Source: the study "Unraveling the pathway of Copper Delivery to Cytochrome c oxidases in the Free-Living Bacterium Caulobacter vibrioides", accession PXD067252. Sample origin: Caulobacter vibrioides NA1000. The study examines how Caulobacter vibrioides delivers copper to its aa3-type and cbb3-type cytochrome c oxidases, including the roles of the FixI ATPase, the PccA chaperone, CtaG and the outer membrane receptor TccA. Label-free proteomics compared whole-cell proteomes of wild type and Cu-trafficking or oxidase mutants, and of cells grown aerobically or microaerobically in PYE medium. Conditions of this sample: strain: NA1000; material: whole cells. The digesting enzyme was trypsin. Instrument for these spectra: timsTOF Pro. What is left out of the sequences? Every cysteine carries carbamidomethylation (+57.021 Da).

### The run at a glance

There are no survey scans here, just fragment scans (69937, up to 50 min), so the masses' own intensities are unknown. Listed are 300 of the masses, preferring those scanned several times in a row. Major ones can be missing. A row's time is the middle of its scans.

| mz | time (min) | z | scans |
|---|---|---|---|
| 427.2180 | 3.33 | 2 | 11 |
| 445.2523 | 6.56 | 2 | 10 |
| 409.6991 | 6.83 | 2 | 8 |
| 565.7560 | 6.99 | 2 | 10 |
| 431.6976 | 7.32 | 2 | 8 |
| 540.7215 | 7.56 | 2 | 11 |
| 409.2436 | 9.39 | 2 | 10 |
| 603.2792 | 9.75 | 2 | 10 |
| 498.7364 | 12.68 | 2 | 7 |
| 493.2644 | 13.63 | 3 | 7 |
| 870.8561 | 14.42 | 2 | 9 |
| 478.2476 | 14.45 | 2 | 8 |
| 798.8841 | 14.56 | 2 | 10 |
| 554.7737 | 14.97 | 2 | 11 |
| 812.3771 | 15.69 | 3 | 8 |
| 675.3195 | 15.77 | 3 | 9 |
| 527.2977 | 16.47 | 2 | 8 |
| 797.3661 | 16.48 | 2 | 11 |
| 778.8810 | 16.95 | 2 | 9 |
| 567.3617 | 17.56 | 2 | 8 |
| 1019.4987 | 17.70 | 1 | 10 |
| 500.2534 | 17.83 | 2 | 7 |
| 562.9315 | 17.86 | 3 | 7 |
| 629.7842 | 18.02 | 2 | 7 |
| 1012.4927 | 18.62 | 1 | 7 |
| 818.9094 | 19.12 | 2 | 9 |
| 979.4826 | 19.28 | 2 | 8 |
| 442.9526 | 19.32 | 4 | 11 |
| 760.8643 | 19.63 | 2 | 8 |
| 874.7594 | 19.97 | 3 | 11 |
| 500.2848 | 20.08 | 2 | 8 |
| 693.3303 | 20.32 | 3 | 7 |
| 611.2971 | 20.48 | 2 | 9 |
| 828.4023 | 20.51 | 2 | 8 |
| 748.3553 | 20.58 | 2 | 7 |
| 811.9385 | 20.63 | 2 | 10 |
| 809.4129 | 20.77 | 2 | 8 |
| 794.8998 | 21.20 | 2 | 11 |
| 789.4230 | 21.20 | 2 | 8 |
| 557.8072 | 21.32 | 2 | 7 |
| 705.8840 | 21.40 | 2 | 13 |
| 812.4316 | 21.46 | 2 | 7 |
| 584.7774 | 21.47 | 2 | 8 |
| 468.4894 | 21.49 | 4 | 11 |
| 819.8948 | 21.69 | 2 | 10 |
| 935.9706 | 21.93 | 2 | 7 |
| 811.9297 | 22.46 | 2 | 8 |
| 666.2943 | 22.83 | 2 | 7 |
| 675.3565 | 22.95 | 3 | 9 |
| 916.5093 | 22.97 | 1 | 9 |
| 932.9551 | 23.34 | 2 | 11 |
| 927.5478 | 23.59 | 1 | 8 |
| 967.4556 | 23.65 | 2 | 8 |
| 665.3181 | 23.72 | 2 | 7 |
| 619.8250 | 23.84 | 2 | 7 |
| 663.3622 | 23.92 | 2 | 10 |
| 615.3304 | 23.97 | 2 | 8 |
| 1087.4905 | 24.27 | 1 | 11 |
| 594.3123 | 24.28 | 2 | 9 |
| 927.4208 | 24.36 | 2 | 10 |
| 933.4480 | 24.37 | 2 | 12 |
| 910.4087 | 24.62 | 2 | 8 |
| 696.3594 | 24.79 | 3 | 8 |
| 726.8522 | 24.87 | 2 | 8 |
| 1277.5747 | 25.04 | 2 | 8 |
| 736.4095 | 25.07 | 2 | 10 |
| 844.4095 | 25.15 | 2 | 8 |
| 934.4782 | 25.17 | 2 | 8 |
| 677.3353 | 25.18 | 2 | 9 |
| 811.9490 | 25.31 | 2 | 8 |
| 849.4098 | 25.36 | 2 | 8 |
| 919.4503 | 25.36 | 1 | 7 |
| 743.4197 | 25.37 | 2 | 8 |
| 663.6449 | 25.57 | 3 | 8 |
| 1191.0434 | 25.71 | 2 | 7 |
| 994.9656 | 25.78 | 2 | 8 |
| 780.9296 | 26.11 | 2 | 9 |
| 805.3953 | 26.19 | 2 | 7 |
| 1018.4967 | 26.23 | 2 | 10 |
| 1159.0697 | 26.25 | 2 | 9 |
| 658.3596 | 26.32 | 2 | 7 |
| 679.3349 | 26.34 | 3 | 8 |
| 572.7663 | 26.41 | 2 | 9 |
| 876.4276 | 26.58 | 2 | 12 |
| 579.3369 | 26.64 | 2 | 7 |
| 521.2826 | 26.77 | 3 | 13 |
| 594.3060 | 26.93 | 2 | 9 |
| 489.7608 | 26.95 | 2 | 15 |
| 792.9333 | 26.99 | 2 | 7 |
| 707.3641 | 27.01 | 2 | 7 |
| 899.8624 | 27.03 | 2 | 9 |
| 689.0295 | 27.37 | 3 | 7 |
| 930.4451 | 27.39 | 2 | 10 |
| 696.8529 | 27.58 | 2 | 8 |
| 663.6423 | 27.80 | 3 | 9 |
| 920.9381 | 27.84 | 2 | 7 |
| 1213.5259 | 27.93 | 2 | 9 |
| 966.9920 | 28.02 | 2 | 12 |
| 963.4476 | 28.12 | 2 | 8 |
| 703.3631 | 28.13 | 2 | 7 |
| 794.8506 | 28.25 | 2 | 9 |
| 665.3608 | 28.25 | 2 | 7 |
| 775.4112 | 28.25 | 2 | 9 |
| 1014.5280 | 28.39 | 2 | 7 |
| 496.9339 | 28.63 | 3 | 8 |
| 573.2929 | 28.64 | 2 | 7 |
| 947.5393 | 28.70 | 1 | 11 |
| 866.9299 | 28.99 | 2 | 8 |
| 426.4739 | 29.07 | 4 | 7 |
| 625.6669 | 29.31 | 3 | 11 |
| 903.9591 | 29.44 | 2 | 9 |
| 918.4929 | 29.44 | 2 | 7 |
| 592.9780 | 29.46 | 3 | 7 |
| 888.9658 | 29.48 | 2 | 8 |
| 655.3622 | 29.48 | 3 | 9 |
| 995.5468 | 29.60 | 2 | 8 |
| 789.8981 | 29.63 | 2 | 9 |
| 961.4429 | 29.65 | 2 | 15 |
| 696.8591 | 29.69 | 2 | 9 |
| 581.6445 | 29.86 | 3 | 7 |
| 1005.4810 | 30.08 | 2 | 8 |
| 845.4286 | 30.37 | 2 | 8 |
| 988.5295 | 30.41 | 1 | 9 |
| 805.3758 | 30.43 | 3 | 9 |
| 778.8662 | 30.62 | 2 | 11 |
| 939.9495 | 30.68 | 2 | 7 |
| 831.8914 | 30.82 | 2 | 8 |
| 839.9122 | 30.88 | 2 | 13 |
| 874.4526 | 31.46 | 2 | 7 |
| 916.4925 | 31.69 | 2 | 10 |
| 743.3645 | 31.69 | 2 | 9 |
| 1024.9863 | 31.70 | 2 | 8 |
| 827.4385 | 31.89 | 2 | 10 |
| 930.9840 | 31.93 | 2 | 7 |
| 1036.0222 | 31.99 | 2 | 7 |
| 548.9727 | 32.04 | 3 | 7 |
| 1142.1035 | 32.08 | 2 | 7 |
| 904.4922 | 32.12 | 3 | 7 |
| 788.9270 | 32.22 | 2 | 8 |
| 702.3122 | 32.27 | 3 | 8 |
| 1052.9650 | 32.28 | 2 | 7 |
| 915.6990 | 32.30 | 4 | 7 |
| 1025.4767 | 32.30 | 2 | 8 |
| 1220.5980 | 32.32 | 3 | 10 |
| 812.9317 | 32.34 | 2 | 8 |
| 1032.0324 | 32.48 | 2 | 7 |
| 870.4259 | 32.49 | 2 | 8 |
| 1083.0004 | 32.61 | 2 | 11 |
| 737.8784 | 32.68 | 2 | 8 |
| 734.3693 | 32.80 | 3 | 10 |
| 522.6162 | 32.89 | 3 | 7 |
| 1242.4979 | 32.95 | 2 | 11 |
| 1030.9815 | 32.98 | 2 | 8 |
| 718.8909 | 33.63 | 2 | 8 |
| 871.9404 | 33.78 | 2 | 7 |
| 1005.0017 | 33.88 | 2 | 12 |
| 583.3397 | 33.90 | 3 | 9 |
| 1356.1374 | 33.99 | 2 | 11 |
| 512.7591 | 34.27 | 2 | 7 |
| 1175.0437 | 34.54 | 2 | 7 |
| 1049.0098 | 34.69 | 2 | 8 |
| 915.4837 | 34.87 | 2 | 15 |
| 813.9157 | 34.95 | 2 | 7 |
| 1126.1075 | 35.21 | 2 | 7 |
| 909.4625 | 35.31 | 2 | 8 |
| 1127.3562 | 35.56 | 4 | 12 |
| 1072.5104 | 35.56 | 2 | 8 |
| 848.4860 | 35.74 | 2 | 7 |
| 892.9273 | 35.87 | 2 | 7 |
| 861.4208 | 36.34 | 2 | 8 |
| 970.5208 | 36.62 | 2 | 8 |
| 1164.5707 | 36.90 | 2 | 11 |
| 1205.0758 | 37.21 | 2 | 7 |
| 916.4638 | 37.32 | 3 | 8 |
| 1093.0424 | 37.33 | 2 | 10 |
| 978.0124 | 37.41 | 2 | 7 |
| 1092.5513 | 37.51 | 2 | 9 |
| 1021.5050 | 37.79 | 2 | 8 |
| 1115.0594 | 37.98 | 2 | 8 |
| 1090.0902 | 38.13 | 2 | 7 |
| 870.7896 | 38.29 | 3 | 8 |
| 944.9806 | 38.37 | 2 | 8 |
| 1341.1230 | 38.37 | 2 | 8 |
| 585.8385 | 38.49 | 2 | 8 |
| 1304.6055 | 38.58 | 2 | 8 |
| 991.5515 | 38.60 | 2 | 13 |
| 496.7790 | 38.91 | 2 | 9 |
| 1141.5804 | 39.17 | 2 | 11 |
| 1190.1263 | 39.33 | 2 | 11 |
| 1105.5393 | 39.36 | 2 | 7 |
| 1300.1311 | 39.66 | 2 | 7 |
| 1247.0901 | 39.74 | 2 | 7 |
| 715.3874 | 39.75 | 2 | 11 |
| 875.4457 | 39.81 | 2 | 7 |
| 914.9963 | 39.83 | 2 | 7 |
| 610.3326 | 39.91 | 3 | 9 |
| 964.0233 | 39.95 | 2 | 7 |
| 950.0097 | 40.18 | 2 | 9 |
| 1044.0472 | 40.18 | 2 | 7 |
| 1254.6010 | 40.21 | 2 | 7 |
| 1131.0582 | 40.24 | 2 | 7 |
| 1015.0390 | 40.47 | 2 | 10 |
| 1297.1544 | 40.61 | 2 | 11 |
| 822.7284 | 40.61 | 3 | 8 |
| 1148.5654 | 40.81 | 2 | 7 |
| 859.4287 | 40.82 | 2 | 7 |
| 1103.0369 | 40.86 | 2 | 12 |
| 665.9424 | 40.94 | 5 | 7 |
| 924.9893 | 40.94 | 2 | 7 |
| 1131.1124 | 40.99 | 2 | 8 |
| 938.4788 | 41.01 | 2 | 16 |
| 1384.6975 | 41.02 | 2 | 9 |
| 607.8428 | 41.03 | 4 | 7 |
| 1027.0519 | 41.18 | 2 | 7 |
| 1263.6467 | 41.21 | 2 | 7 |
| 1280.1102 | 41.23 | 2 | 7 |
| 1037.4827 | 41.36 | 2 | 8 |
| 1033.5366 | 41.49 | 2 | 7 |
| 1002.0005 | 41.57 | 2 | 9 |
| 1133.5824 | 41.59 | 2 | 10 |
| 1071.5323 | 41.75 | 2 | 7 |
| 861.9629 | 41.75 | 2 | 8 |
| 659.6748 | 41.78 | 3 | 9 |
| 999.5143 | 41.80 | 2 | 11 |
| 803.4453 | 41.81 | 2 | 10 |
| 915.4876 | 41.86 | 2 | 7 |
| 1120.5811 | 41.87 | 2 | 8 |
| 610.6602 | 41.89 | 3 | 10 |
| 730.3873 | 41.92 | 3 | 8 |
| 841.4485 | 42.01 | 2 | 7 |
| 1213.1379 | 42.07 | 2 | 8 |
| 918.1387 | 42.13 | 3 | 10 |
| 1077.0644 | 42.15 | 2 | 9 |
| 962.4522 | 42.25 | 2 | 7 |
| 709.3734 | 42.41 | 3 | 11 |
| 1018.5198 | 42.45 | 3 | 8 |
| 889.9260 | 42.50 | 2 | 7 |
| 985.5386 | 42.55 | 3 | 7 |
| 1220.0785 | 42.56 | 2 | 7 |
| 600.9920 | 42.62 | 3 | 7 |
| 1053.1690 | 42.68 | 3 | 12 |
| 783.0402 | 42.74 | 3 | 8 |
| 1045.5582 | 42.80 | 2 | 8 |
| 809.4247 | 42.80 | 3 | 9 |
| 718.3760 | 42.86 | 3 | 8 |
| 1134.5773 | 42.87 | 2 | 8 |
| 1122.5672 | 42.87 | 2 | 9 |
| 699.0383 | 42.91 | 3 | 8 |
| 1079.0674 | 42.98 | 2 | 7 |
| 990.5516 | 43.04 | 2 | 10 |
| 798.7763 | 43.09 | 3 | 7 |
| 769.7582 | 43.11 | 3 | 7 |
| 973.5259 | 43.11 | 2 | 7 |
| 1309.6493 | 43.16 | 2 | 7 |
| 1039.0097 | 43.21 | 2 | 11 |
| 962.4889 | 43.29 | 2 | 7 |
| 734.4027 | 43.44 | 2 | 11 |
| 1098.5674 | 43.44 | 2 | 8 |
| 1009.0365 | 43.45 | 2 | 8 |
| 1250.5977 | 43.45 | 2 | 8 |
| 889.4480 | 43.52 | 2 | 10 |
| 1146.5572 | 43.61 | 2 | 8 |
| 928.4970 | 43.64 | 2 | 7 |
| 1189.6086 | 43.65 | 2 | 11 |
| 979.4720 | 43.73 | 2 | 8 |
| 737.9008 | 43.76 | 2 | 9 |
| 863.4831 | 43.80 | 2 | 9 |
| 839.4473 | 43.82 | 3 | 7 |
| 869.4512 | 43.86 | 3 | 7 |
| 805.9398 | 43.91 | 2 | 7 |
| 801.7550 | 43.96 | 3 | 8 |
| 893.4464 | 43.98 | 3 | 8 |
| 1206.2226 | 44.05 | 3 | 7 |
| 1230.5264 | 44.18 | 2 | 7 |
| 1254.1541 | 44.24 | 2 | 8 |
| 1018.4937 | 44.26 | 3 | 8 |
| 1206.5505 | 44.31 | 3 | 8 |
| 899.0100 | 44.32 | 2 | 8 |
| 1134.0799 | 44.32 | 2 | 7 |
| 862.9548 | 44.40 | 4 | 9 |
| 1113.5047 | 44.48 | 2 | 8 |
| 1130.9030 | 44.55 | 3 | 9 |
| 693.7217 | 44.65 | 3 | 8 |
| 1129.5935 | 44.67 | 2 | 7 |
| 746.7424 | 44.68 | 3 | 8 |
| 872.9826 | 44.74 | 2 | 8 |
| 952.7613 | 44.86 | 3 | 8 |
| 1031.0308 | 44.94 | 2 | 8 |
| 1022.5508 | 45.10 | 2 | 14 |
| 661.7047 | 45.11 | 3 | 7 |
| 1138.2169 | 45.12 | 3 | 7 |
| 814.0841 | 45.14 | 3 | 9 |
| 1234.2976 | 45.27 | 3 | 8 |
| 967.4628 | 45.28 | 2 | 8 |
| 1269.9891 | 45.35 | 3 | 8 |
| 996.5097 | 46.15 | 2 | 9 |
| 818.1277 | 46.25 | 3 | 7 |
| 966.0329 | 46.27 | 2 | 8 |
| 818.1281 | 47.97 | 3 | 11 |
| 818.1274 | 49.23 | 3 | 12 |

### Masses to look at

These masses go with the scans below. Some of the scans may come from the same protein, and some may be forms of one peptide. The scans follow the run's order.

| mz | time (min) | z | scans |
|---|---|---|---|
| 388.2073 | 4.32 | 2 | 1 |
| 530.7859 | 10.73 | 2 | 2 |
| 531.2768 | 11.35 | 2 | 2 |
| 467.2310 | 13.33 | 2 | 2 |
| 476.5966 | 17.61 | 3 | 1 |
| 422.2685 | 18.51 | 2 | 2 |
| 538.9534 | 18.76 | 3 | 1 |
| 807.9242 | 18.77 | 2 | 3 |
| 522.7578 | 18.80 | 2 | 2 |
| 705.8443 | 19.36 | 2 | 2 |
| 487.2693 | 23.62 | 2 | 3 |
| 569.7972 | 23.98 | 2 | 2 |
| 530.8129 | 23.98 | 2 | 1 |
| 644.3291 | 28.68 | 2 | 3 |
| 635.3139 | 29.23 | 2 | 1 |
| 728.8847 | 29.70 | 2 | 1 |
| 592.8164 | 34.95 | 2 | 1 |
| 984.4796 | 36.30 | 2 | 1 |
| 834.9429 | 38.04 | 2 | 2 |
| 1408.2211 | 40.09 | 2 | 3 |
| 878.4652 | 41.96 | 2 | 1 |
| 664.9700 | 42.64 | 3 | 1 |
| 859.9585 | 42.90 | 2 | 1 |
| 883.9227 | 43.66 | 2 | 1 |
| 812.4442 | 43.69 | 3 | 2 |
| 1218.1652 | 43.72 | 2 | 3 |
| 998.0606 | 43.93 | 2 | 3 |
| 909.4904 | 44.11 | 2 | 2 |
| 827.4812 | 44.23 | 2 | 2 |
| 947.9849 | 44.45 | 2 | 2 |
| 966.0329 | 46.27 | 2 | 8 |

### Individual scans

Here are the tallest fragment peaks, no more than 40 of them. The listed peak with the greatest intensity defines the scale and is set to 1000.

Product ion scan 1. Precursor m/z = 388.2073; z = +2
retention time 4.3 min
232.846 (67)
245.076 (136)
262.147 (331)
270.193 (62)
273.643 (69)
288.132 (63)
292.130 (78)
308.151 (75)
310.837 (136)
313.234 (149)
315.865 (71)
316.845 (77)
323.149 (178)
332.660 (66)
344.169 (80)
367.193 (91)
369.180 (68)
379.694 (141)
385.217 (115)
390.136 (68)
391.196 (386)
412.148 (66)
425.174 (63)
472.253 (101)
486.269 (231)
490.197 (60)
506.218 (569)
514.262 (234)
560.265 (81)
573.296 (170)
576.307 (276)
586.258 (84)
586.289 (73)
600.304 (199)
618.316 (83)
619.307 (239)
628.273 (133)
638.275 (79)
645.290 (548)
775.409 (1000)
Assignment: unidentified

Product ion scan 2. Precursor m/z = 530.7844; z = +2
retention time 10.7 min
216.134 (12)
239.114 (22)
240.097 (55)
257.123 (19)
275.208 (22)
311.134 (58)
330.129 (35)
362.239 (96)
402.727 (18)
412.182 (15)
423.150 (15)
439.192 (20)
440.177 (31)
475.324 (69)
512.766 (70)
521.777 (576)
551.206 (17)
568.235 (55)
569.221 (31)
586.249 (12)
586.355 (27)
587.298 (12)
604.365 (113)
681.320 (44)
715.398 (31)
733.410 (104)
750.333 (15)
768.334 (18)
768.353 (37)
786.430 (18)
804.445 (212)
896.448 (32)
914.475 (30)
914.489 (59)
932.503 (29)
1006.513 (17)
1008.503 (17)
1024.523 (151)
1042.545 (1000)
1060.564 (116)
Assignment: QQAEEISKK, 99%
From: Large ribosomal subunit protein bL12 (rplL, B8GZW2)
Fragment matches:
SK internal 216.134
b2-H2O 239.114
b2-NH3 240.097
b2 257.123
y2 275.208
b3-NH3 311.134
AEE internal 330.129
y3 362.239
y7++ 402.727
b4-H2O 439.192
b4-NH3 440.177
y4 475.324
parent-H2O++ 521.777
b5-H2O 568.235
b5-NH3 569.221
b5 586.249
y5-H2O 586.355
y5 604.365
b6-H2O 681.320
y6-H2O 715.398
y6 733.410
b7-H2O 768.353
y7-H2O 786.430
y7 804.445
b8-H2O 896.448
y8-H2O 914.489
y8 932.503
parent 1060.564

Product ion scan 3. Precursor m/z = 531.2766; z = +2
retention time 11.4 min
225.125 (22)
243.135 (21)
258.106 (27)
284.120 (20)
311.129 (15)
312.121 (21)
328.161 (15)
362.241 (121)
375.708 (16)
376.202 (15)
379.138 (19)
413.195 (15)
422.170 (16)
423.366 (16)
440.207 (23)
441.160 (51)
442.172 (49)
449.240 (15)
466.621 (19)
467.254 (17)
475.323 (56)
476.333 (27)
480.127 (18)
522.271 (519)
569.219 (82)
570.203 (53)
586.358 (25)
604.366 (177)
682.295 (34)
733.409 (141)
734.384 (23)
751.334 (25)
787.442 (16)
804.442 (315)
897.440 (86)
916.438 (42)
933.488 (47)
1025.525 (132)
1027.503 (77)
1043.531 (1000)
Compared with scan 2, the neutral mass is about 0.98 Da heavier. Shared peaks include that scan's y3, y4, y5, y6 and y7. Moved by the same mass: that scan's b2 to 258.106, y8 to 933.488.
Assignment: QQ(deam)AEEISKK, 99%
From: Large ribosomal subunit protein bL12 (rplL, B8GZW2)
Fragment matches:
EI-H2O internal 225.125
EI internal 243.135
b2 258.106
b3-H2O 311.129
b3-NH3 312.121
y3 362.241
b4-NH3 441.160
y8++ 467.254
y4 475.323
parent-H2O++ 522.271
b5-H2O 569.219
b5-NH3 570.203
y5-H2O 586.358
y5 604.366
b6-H2O 682.295
y6 733.409
y7 804.442
b8-H2O 897.440
y8 933.488

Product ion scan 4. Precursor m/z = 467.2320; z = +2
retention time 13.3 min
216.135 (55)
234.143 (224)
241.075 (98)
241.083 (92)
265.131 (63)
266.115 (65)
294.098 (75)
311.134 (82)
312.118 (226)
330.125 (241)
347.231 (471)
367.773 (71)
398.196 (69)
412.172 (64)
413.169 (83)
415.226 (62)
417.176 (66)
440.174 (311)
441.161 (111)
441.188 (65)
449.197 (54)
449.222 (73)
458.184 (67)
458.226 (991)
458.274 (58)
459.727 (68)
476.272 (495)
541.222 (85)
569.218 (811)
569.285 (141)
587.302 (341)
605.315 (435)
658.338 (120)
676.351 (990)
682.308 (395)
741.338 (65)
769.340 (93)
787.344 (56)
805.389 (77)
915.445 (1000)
Against scan 3, the neutral mass is about 128.09 Da lighter. Shifted by that mass: that scan's y4 to 347.231 (y3 here), y5 to 476.272 (y4 here), y6 to 605.315 (y5 here), y7 to 676.351 (y6 here), y8 to 805.389 (y7 here).
Assignment: QQ(deam)AEEISK, 95%
From: Large ribosomal subunit protein bL12 (rplL, B8GZW2)
Fragment matches:
y2-H2O 216.135
y2 234.143
b2-NH3 241.083
b3-H2O 311.134
b3-NH3 312.118
y3 347.231
b4-H2O 440.174
b4-NH3 441.161
b4 458.184
parent-H2O++ 458.226
y4 476.272
b5-H2O 569.218
y5-H2O 587.302
y5 605.315
y6-H2O 658.338
y6 676.351
b6-H2O 682.308
b7-H2O 769.340
b7 787.344
y7 805.389

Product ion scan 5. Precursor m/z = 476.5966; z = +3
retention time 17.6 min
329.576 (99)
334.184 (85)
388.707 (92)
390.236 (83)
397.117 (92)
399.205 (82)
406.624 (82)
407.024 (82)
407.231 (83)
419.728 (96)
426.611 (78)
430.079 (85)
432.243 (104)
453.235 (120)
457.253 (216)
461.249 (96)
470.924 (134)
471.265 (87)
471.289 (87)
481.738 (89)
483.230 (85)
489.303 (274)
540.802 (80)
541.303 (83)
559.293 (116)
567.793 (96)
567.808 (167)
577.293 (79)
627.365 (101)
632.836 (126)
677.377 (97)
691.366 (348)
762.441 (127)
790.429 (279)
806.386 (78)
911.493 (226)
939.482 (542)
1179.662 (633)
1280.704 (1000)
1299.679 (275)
Assignment: FTVNRSPHVDKK, 99%
From: Small ribosomal subunit protein uS10 (rpsJ, B8H4D3)
Fragment matches:
y3 390.236
VNRS internal 457.253
parent-NH3+++ 470.924
TVNR internal 471.265
y4-H2O 471.289
y4 489.303
y9++ 540.802
y9++ 13C 541.303
b10++ 577.293
a8 911.493
b8 939.482
y10 1179.662
y11 1280.704

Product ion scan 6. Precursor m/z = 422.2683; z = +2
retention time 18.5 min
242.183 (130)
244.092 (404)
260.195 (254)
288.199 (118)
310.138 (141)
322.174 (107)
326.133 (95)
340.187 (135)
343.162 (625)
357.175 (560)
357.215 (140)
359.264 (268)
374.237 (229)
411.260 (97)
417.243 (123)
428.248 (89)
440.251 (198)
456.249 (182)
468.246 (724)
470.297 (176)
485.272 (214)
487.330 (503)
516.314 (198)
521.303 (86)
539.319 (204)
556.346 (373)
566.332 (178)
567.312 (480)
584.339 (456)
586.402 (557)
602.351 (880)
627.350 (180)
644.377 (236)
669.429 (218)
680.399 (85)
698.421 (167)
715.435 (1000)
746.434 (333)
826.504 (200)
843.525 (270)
Assignment: KIDQVLK, 99%
From: MoxR-like ATPase (CCNA_00601, A0A0H3C7C5)
Fragment matches:
b2 242.183
DQ internal 244.092
y2 260.195
b3-NH3 340.187
DQV internal 343.162
IDQ internal 357.175
b3 357.215
y3 359.264
b4-NH3 468.246
y4-NH3 470.297
b4 485.272
y4 487.330
a5 556.346
b5-H2O 566.332
b5-NH3 567.312
b5 584.339
y5 602.351
b6-NH3 680.399
y6-NH3 698.421
y6 715.435
parent 843.525

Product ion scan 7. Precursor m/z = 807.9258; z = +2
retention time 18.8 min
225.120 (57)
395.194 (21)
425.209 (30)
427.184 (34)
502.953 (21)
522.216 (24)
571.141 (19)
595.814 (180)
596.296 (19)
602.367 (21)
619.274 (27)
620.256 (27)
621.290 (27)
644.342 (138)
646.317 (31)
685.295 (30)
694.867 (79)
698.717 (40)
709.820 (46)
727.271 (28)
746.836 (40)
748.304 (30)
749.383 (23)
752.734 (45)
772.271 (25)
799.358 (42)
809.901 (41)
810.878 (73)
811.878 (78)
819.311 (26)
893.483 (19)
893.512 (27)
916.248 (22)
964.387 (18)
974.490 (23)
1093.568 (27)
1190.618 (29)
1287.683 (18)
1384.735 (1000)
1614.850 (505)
Assignment: MVPPPEAEKPQHVR, 90%
From: Iron-sulfur cluster carrier protein (CCNA_02180, A0A0H3CBE0)
Fragment matches:
y10++ 595.814
y11++ 644.342
y7 893.483
y9 1093.568
y10 1190.618
y11 1287.683
y12 1384.735

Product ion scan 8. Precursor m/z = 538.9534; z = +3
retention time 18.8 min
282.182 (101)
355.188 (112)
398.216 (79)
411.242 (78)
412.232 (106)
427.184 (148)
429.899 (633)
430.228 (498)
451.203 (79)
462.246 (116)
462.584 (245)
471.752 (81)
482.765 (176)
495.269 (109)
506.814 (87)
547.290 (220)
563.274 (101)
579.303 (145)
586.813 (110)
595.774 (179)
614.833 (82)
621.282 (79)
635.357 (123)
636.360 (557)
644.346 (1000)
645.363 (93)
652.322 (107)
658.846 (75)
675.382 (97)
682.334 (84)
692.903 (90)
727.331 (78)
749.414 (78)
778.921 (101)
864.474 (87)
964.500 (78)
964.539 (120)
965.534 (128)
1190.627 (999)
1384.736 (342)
Same neutral mass as scan 7, at another charge and at about the same time. Shared peaks include that scan's y10, y11++ and y12.
Assignment: MVPPPEAEKPQHVR, 99%
From: Iron-sulfur cluster carrier protein (CCNA_02180, A0A0H3CBE0)
Fragment matches:
y3 411.242
PEAE internal 427.184
y11+++ 429.899
PQHV internal 462.246
y8++ 482.765
y13+++ 495.269
y9++ 547.290
y10-H2O++ 586.813
y5 636.360
y11++ 644.346
y8 964.539
y8 13C 965.534
y10 1190.627
y12 1384.736

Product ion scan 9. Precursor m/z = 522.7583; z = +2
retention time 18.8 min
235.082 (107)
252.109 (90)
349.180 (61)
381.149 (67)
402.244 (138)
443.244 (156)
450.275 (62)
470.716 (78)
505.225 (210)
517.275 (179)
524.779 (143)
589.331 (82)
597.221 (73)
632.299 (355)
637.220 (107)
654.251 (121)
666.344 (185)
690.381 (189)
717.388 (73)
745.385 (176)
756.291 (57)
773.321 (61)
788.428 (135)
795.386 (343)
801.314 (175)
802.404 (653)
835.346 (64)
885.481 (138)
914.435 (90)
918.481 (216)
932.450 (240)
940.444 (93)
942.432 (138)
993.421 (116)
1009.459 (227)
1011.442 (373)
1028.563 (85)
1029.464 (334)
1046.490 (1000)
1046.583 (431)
Assignment: NQGLDDAGVR, 99%
From: Lipid A 3-O-deacylase PagL (CCNA_03202, A0A0H3CBQ1)
Fragment matches:
y4 402.244
y5 517.275
y6 632.299
y7 745.385
y8 802.404

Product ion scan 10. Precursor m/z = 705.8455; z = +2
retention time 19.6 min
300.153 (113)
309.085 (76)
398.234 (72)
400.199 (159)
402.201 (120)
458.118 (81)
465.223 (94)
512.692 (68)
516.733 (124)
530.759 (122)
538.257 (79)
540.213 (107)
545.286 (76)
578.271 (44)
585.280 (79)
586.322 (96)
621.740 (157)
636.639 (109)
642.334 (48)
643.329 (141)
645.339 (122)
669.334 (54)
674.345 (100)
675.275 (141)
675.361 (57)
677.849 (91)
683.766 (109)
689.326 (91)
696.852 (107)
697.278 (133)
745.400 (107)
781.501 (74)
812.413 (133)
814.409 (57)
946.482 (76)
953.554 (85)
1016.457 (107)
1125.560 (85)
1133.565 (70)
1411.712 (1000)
Assignment: not identified

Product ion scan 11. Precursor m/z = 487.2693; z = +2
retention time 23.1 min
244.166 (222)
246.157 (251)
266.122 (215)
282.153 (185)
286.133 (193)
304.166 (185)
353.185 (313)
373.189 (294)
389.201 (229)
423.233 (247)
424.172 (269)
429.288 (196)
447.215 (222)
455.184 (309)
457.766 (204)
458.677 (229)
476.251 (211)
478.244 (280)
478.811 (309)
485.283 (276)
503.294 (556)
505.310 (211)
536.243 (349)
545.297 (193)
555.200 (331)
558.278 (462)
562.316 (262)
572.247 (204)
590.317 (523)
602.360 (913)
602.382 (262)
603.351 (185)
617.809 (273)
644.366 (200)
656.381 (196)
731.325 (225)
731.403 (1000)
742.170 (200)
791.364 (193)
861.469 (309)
Assignment: LEEVSVAAR, 99%
From: Ribokinase (rbsK, A0A0H3C8D6)
Fragment matches:
y2 246.157
y5-H2O 485.283
y5 503.294
b5 558.278
y6 602.360
y7 731.403

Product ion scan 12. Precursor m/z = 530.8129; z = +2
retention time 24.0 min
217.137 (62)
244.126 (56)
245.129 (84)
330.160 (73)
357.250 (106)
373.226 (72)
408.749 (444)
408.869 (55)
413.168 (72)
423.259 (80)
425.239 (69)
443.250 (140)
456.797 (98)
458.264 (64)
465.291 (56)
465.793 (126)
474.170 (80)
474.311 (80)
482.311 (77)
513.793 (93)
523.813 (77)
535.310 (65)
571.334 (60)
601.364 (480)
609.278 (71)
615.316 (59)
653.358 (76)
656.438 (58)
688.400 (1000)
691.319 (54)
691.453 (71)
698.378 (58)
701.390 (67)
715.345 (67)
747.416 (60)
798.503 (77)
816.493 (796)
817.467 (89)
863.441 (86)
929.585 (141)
Assignment: MIKSELIAR, 99%
From: Integration host factor subunit beta (ihfB, B8H6A5)
Fragment matches:
a2 217.137
b2 245.129
b3 373.226
y7++ 408.749
SELI internal 443.250
y8++ 465.291
y5 601.364
y6 688.400
y7 816.493
y8 929.585

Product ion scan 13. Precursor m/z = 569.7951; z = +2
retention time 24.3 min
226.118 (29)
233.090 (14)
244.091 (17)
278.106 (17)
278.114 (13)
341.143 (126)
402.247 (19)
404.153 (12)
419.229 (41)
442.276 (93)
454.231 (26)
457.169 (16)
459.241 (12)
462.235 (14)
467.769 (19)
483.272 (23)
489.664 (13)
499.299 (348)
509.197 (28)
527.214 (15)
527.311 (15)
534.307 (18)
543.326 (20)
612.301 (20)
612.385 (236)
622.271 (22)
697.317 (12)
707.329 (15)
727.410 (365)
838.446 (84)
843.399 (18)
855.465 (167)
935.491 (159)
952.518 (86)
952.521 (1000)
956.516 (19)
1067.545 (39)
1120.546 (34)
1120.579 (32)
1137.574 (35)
Assignment: ADPQDLGPAVR, 99%
From: MerR-family transcriptional regulator (CCNA_01840, A0A0H3C8X6)
Fragment matches:
PQ internal 226.118
QD internal 244.091
DPQ internal 341.143
y8-H2O++ 419.229
y4 442.276
PQDL internal 454.231
y5 499.299
b5-H2O 509.197
b5 527.214
y6 612.385
b7 697.317
y7 727.410
y8-NH3 838.446
y8 855.465
y9-NH3 935.491
y9 952.521
y10 1067.545

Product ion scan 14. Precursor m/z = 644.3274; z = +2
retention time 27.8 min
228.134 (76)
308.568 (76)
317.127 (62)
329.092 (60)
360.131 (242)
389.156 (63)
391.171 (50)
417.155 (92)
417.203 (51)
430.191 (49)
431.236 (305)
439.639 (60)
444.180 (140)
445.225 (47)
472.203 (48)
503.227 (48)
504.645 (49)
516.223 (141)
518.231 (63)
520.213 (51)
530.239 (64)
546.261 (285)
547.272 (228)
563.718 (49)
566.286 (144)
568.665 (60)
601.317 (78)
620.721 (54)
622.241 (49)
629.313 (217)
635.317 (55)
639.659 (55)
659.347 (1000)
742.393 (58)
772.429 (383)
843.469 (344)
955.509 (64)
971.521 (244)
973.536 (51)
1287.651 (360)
Assignment: VGCGAAILDAQGR, 99%
From: Phosphohydrolase, MutT/nudix family (CCNA_01623, A0A0H3C727)
Fragment matches:
b3 317.127
CGAA internal 360.131
y4 431.236
b6 516.223
y5 546.261
y11++ 566.286
a7 601.317
b7 629.313
parent-H2O++ 635.317
y6 659.347
b8 742.393
y7 772.429
y8 843.469
y10 971.521
parent 1287.651

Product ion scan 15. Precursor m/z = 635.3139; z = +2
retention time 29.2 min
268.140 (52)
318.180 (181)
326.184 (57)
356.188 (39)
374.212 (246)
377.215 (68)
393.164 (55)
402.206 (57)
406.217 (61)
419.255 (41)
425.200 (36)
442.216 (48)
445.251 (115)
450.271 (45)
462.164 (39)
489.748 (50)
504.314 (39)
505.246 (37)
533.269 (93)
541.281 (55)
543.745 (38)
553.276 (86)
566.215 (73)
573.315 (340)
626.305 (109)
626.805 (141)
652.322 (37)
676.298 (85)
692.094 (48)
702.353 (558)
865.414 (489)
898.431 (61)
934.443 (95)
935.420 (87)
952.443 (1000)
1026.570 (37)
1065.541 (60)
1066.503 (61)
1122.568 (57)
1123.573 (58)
Assignment: FGISYEQAAQR, 99%
From: MerR-family transcriptional regulator (CCNA_01840, A0A0H3C8X6)
Fragment matches:
b3 318.180
y3 374.212
y4 445.251
y9++ 533.269
y10-NH3++ 553.276
y5 573.315
parent-H2O++ 626.305
parent-NH3++ 626.805
y6 702.353
y7 865.414
y8-H2O 934.443
y8-NH3 935.420
y8 952.443
y9 1065.541
y10 1122.568
y10 13C 1123.573

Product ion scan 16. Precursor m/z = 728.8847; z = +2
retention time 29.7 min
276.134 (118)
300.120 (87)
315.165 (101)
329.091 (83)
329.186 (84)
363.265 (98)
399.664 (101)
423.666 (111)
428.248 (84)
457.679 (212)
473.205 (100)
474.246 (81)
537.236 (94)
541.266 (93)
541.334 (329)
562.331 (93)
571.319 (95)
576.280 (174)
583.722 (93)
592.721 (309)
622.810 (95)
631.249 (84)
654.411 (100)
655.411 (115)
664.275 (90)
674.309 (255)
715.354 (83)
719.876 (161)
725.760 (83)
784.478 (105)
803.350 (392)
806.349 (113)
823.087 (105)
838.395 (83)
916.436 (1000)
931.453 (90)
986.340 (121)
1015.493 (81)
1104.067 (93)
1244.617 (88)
Assignment: IVTQVIETPDGER, 90%
From: MerR-family transcriptional regulator (CCNA_01840, A0A0H3C8X6)
Fragment matches:
VTQV internal 428.248
b5 541.334
y11++ 622.810
b6 654.411
y6 674.309
parent-H2O++ 719.876
y7 803.350
y8 916.436
y9 1015.493
y11 1244.617

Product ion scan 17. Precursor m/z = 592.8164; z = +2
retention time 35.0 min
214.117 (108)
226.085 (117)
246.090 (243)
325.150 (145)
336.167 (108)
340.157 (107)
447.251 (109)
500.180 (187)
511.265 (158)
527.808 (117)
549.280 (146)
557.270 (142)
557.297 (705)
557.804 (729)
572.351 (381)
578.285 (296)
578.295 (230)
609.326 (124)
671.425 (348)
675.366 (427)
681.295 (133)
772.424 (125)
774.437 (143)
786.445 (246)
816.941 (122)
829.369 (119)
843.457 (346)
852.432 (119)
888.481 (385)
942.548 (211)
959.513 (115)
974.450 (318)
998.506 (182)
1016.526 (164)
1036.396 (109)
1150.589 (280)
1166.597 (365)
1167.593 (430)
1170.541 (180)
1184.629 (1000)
Assignment: APQNVVENVSK, 99%
From: Large ribosomal subunit protein bL12 (rplL, B8GZW2)
Fragment matches:
y4 447.251
y10++ 557.297
b6 609.326
y6 675.366
y7 774.437
b8 852.432
y8 888.481
y9 1016.526
parent 1184.629

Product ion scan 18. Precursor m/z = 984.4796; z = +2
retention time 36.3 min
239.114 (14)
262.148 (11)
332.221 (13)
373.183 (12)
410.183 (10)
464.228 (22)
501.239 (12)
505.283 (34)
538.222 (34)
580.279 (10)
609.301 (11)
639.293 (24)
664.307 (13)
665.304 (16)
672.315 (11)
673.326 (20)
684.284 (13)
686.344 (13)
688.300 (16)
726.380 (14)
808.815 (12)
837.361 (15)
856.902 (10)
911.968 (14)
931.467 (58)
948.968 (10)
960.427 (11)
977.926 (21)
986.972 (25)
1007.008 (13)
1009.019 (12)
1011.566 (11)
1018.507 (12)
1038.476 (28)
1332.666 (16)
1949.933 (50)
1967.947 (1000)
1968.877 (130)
Assignment: HEAAEVAELSPGIAEAMSR, 90%
From: MerR-family transcriptional regulator (CCNA_01840, A0A0H3C8X6)
Fragment matches:
a2 239.114
y2 262.148
y4 464.228
y10-NH3++ 501.239
b5 538.222
y6 664.307
b8 837.361
y9 931.467
y10 1018.507
parent 1967.947

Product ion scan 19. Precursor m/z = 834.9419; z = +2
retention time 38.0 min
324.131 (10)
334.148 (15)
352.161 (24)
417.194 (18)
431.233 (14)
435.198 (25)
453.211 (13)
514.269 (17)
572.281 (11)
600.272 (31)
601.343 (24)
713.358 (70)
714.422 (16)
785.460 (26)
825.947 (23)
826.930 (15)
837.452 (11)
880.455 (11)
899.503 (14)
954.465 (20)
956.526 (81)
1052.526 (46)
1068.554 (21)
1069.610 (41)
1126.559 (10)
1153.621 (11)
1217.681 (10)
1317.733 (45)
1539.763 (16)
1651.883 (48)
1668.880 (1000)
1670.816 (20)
Assignment: HDVTFIGNAIGLGAAGR, 99%
From: Lipid A 3-O-deacylase PagL (CCNA_03202, A0A0H3CBQ1)
Fragment matches:
b3-H2O 334.148
b3 352.161
y5 431.233
b4-H2O 435.198
b4 453.211
a5 572.281
b5 600.272
y7 601.343
b6 713.358
y8 714.422
y9 785.460
parent-H2O++ 825.947
y10 899.503
y11 956.526
b10 1068.554
y12 1069.610
y14 1317.733
parent 1668.880

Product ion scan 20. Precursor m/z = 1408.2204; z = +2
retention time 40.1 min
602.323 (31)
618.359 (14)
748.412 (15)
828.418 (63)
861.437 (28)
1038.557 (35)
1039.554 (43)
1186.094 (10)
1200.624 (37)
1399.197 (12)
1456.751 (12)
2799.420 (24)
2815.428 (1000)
Assignment: FTVVATQNPIEQQGTYPLPEAQLDR, 90%
From: MoxR-like ATPase (CCNA_00601, A0A0H3C7C5)
Fragment matches:
y5 602.323
y7 828.418
b8 861.437
y9 1038.557
y9 13C 1039.554
b11 1200.624
parent-H2O++ 1399.197
b13 1456.751
parent 2815.428

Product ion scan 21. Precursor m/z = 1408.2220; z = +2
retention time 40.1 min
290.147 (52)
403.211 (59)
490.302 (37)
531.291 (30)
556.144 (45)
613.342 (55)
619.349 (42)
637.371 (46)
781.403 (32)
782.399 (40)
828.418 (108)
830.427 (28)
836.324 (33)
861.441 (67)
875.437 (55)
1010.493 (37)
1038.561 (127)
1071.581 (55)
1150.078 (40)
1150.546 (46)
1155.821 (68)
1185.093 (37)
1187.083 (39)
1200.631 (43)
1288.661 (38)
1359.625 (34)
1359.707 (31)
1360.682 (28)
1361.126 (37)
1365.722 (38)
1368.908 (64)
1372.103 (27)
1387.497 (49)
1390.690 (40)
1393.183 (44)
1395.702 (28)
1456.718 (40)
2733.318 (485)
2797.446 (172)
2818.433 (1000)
The same precursor as scan 20 and at about the same time. Recurring here: scan 20's b8, b11, y7 and y9.
Assignment: FTVVATQNPIEQQGTYPLPEAQLDR, 90%
From: MoxR-like ATPase (CCNA_00601, A0A0H3C7C5)
Fragment matches:
y2 290.147
y4 531.291
b6 619.349
y7 828.418
b8 861.441
y9 1038.561
b10 1071.581
y21++ 1185.093
b11 1200.631
y12 1359.707
b13 1456.718

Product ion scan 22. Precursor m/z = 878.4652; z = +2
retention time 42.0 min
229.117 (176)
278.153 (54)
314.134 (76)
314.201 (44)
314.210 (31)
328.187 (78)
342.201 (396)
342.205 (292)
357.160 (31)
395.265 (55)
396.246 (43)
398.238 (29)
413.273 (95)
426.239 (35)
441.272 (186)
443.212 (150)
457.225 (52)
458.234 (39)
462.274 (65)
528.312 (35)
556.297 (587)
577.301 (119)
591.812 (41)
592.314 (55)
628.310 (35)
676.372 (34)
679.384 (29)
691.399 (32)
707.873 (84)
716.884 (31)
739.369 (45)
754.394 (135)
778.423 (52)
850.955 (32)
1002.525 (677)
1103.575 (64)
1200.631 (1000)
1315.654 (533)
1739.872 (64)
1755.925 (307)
Assignment: LDIVDPTPQTVDALMK, 99%
From: Small ribosomal subunit protein uS10 (rpsJ, B8H4D3)
Fragment matches:
b2 229.117
y2 278.153
DPT internal 314.134
a3 314.210
DIV internal 328.187
b3 342.201
a4 413.273
b4 441.272
DIVD internal 443.212
y4 462.274
b5 556.297
y5 577.301
y11-H2O++ 591.812
y11-NH3++ 592.314
y6 676.372
y13++ 707.873
b7 754.394
y9 1002.525
y10 1103.575
y11 1200.631
y12 1315.654
parent 1755.925

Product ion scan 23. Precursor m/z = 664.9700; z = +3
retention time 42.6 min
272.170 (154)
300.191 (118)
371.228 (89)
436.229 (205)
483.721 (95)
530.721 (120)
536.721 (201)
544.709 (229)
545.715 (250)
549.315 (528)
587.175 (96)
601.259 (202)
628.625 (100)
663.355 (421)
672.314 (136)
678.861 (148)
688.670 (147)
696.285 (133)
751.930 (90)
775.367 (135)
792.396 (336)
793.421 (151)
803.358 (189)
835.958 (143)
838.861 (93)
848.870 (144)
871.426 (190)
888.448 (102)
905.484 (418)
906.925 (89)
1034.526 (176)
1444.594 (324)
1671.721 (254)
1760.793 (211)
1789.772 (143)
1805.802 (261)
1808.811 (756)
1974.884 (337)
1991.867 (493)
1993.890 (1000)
Assignment: no confident match

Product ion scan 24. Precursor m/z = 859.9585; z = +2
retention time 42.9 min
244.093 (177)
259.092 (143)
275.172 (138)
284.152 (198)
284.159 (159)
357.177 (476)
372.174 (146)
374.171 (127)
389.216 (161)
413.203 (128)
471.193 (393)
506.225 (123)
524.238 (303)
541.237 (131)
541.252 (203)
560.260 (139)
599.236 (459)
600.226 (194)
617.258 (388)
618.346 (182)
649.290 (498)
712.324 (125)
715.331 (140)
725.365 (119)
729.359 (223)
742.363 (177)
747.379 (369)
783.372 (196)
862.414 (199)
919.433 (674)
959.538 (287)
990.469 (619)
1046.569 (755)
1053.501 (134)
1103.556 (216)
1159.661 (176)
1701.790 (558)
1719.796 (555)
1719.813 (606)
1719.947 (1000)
Assignment: EELSTLSVLEAAELSK, 90%
From: Large ribosomal subunit protein bL12 (rplL, B8GZW2)
Fragment matches:
b2 259.092
b3 372.174
b5 560.260
y6 618.346
b7-H2O 742.363
y7 747.379
y9 959.538
y10 1046.569
y11 1159.661

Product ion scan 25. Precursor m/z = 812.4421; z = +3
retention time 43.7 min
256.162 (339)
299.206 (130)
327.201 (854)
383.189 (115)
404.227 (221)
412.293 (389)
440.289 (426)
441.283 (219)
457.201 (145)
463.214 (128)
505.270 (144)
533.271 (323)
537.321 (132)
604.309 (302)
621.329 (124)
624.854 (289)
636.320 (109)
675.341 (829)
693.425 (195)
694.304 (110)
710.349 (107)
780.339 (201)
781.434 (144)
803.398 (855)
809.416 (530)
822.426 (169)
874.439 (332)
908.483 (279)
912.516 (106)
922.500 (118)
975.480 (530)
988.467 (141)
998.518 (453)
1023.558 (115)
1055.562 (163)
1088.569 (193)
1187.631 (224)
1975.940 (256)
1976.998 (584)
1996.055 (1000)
Assignment: ALAALPGVEQAQVVLTAQAAEGATR, 99%
From: Iron-sulfur cluster carrier protein (CCNA_02180, A0A0H3CBE0)
Fragment matches:
b3 256.162
a4 299.206
b4 327.201
PGVE internal 383.189
y4 404.227
a5 412.293
b5 440.289
EQAQ internal 457.201
y5 533.271
y6 604.309
y7 675.341
b8 693.425
y8 803.398
y9 874.439
y10 975.480
y20++ 998.518
y11 1088.569
y12 1187.631
y20 1996.055

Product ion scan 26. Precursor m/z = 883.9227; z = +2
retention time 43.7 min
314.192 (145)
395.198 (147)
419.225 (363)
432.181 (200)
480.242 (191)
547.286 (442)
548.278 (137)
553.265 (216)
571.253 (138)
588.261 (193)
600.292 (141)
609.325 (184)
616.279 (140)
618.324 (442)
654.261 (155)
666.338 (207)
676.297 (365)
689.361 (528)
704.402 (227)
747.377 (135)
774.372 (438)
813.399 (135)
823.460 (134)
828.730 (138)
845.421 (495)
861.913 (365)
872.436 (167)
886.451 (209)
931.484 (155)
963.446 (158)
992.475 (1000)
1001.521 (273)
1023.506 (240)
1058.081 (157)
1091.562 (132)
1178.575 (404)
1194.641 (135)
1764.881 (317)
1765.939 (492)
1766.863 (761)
Assignment: SLDCISVFAADLDGAGR, 90%
From: Allophanate hydrolase (CCNA_01906, A0A0H3CAL6)
Fragment matches:
b5-H2O 571.253
b6 676.297
y8 774.372
y9 845.421
y10 992.475
y11 1091.562
y12 1178.575

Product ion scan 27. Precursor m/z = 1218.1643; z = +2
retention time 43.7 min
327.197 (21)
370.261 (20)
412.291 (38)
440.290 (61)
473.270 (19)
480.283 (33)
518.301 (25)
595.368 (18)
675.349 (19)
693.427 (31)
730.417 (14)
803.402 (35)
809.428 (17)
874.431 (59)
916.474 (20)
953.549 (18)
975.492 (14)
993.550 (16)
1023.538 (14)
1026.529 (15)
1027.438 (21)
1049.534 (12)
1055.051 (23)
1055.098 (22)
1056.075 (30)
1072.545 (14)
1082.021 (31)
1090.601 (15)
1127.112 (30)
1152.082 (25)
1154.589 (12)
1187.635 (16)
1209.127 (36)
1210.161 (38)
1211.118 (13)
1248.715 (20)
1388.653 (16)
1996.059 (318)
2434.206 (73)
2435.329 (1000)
The same neutral mass as scan 25, at another charge and at about the same time. The peaks in common include that scan's b5, b8, y7, y8, y9, y10, y12 and y20.
Assignment: ALAALPGVEQAQVVLTAQAAEGATR, 90%
From: Iron-sulfur cluster carrier protein (CCNA_02180, A0A0H3CBE0)
Fragment matches:
b4 327.197
a5 412.291
b5 440.290
y7 675.349
b8 693.427
y8 803.402
y9 874.431
y10 975.492
y21++ 1055.051
y22++ 1090.601
y12 1187.635
b13 1248.715
y20 1996.059
parent 2435.329

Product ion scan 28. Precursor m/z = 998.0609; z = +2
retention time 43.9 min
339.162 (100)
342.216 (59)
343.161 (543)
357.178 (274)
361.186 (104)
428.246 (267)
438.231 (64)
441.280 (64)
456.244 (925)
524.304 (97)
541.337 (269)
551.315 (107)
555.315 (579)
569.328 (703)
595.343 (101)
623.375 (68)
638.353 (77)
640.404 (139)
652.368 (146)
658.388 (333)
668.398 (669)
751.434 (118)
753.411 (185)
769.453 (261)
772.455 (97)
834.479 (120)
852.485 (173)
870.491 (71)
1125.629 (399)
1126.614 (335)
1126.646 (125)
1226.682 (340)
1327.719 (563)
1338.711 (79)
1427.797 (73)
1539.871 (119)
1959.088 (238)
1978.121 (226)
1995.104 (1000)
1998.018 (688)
Assignment: IDGAVLVTTPQEIALIDAR, 90%
From: Iron-sulfur cluster carrier protein (CCNA_02180, A0A0H3CBE0)
Fragment matches:
b4-H2O 339.162
DGAV internal 343.161
b4 357.178
y3 361.186
b5-H2O 438.231
b5 456.244
a6 541.337
b6-H2O 551.315
b6 569.328
a7 640.404
PQEIAL internal 652.368
y6 658.388
b7 668.398
b8-H2O 751.434
b8 769.453
b9-H2O 852.485
b9 870.491
y10 1125.629
y11 1226.682
y12 1327.719
y14 1539.871
parent 1995.104

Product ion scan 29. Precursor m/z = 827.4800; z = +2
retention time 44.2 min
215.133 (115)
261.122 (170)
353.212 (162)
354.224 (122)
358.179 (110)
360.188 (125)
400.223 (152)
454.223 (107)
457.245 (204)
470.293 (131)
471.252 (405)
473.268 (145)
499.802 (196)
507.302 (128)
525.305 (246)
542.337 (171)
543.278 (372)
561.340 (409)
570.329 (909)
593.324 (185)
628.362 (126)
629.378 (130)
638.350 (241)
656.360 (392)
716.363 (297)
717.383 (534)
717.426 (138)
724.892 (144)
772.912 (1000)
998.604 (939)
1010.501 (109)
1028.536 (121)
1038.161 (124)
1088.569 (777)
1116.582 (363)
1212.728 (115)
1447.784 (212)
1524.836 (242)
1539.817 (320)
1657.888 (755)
Assignment: IAAGETLPLAGVPFAVK, 90%
From: Allophanate hydrolase (CCNA_01906, A0A0H3CAL6)
Fragment matches:
y10++ 499.802
b6 543.278
y5 561.340
a7 628.362
b7-H2O 638.350
b7 656.360
y7 717.426
y10 998.604
y12 1212.728

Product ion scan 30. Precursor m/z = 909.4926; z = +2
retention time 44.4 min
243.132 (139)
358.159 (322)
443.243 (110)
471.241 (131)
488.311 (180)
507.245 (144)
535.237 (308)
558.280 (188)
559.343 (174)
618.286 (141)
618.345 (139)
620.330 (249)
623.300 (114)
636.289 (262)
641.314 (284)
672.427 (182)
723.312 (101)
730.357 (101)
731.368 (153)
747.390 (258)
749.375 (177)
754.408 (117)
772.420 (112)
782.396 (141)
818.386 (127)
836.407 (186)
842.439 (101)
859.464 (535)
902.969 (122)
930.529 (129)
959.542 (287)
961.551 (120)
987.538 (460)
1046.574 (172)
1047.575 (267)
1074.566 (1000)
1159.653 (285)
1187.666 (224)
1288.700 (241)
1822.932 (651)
Compared with scan 24, this peptide measures about 99.07 Da heavier. Recurring here: that scan's y6, y7, y9, y10 and y11. Shifted by that mass: that scan's b2 to 358.159 (b3 here), b3 to 471.241 (b4 here).
Assignment: VEELSTLSVLEAAELSK, 99%
From: Large ribosomal subunit protein bL12 (rplL, B8GZW2)
Fragment matches:
b3 358.159
b4 471.241
b5 558.280
y6 618.345
b6-H2O 641.314
y7-NH3 730.357
y7 747.390
b7-H2O 754.408
b7 772.420
y9 959.542
y10 1046.574
y11 1159.653

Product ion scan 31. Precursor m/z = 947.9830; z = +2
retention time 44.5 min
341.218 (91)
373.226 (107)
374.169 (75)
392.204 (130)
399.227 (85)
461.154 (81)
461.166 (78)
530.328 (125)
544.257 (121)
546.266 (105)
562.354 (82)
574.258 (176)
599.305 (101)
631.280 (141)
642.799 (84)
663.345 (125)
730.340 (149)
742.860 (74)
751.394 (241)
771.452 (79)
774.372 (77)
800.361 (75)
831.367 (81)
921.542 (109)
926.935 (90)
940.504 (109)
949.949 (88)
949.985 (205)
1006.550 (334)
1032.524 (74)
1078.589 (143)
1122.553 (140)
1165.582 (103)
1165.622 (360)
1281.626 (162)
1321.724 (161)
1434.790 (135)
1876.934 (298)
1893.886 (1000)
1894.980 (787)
Assignment: MAEELGVSASYLNLLER, 90%
From: MerR-family transcriptional regulator (CCNA_01840, A0A0H3C8X6)
Fragment matches:
LNL internal 341.218
ELGV internal 399.227
b4 461.166
y4 530.328
b5 574.258
b6 631.280
b7 730.340
y9 1078.589
y10 1165.622
y12 1321.724
y13 1434.790

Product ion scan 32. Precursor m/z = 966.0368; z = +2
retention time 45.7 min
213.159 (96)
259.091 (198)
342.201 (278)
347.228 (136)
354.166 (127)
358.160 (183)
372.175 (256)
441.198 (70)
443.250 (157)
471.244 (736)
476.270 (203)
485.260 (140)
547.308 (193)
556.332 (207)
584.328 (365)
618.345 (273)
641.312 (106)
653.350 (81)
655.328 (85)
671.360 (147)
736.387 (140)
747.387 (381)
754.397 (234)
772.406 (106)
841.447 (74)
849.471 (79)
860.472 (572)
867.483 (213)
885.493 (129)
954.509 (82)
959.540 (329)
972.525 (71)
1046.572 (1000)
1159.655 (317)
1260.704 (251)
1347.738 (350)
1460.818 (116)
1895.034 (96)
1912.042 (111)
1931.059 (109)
Relative to scan 30, this peptide measures about 113.09 Da heavier. Recurring here: that scan's y6, y7, y9, y10 and y11. Moved by the same mass: that scan's b3 to 471.244 (b4 here), b4 to 584.328 (b5 here), b5 to 671.360 (b6 here), b7 to 885.493 (b8 here).
Assignment: LVEELSTLSVLEAAELSK, 99%
From: Large ribosomal subunit protein bL12 (rplL, B8GZW2)
Fragment matches:
b2 213.159
EE internal 259.091
b3 342.201
y3 347.228
EEL-H2O internal 354.166
VEE internal 358.160
EEL internal 372.175
a4 443.250
b4 471.244
y4 476.270
y5 547.308
a5 556.332
b5 584.328
y6 618.345
b6-H2O 653.350
b6 671.360
y7 747.387
b7-H2O 754.397
b7 772.406
y8 860.472
b8-H2O 867.483
b8 885.493
b9-H2O 954.509
y9 959.540
b9 972.525
y10 1046.572
y11 1159.655
y12 1260.704
y13 1347.738
y14 1460.818
parent 1931.059

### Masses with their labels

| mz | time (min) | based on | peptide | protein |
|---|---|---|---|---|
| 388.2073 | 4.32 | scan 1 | not assigned | - |
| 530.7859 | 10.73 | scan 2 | QQAEEISKK | rplL |
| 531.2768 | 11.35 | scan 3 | QQ(deam)AEEISKK | rplL |
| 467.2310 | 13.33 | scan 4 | QQ(deam)AEEISK | rplL |
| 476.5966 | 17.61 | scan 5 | FTVNRSPHVDKK | rpsJ |
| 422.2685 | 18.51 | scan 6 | KIDQVLK | MoxR-like ATPase (A0A0H3C7C5) |
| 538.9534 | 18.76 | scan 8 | MVPPPEAEKPQHVR | Iron-sulfur cluster carrier protein (A0A0H3CBE0) |
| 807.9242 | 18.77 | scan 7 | MVPPPEAEKPQHVR | Iron-sulfur cluster carrier protein (A0A0H3CBE0) |
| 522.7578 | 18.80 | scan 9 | NQGLDDAGVR | Lipid A 3-O-deacylase PagL (A0A0H3CBQ1) |
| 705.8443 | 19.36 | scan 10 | not assigned | - |
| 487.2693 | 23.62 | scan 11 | LEEVSVAAR | rbsK |
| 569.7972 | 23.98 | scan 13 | ADPQDLGPAVR | MerR-family transcriptional regulator (A0A0H3C8X6) |
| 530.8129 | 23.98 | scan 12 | MIKSELIAR | ihfB |
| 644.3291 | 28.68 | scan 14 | VGCGAAILDAQGR | Phosphohydrolase, MutT/nudix family (A0A0H3C727) |
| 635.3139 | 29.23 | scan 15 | FGISYEQAAQR | MerR-family transcriptional regulator (A0A0H3C8X6) |
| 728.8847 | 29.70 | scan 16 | IVTQVIETPDGER | MerR-family transcriptional regulator (A0A0H3C8X6) |
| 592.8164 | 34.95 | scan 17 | APQNVVENVSK | rplL |
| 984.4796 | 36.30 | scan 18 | HEAAEVAELSPGIAEAMSR | MerR-family transcriptional regulator (A0A0H3C8X6) |
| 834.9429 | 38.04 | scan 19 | HDVTFIGNAIGLGAAGR | Lipid A 3-O-deacylase PagL (A0A0H3CBQ1) |
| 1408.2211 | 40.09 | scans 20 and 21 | FTVVATQNPIEQQGTYPLPEAQLDR | MoxR-like ATPase (A0A0H3C7C5) |
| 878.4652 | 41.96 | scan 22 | LDIVDPTPQTVDALMK | rpsJ |
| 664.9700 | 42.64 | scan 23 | not assigned | - |
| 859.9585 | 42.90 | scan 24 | EELSTLSVLEAAELSK | rplL |
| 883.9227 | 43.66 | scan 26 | SLDCISVFAADLDGAGR | Allophanate hydrolase (A0A0H3CAL6) |
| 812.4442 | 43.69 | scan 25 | ALAALPGVEQAQVVLTAQAAEGATR | Iron-sulfur cluster carrier protein (A0A0H3CBE0) |
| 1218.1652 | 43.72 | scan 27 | ALAALPGVEQAQVVLTAQAAEGATR | Iron-sulfur cluster carrier protein (A0A0H3CBE0) |
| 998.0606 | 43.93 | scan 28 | IDGAVLVTTPQEIALIDAR | Iron-sulfur cluster carrier protein (A0A0H3CBE0) |
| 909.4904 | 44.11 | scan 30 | VEELSTLSVLEAAELSK | rplL |
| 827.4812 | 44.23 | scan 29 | IAAGETLPLAGVPFAVK | Allophanate hydrolase (A0A0H3CAL6) |
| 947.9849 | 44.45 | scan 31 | MAEELGVSASYLNLLER | MerR-family transcriptional regulator (A0A0H3C8X6) |
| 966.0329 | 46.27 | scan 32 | LVEELSTLSVLEAAELSK | rplL |

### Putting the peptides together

- Scans 2, 3, 4, 17, 24, 30 and 32: 6 peptides of Large ribosomal subunit protein bL12 (rplL, B8GZW2). These scans cover residues 7-24 and 97-116 of its 127 residues.
- Scans 5 and 22: 2 peptides of Small ribosomal subunit protein uS10 (rpsJ, B8H4D3). These scans cover residues 49-60 and 74-89 of its 102 residues.
- Scans 6, 20 and 21: 2 peptides of MoxR-like ATPase (CCNA_00601, A0A0H3C7C5). These scans cover residues 148-172 and 307-313 of its 323 residues.
- Scans 7, 8, 25, 27 and 28: 3 peptides of Iron-sulfur cluster carrier protein (CCNA_02180, A0A0H3CBE0). These scans cover residues 64-88, 103-116 and 251-269 of its 366 residues.
- Scans 9 and 19: 2 peptides of Lipid A 3-O-deacylase PagL (CCNA_03202, A0A0H3CBQ1). These scans cover residues 38-54 and 194-203 of its 208 residues.
- Scans 13, 15, 16, 18 and 31: 5 peptides of MerR-family transcriptional regulator (CCNA_01840, A0A0H3C8X6). These scans cover residues 33-49, 101-119, 182-192, 308-318 and 376-388 of its 480 residues.
- Scans 26 and 29: 2 peptides of Allophanate hydrolase (CCNA_01906, A0A0H3CAL6). These scans cover residues 63-79 and 208-224 of its 594 residues.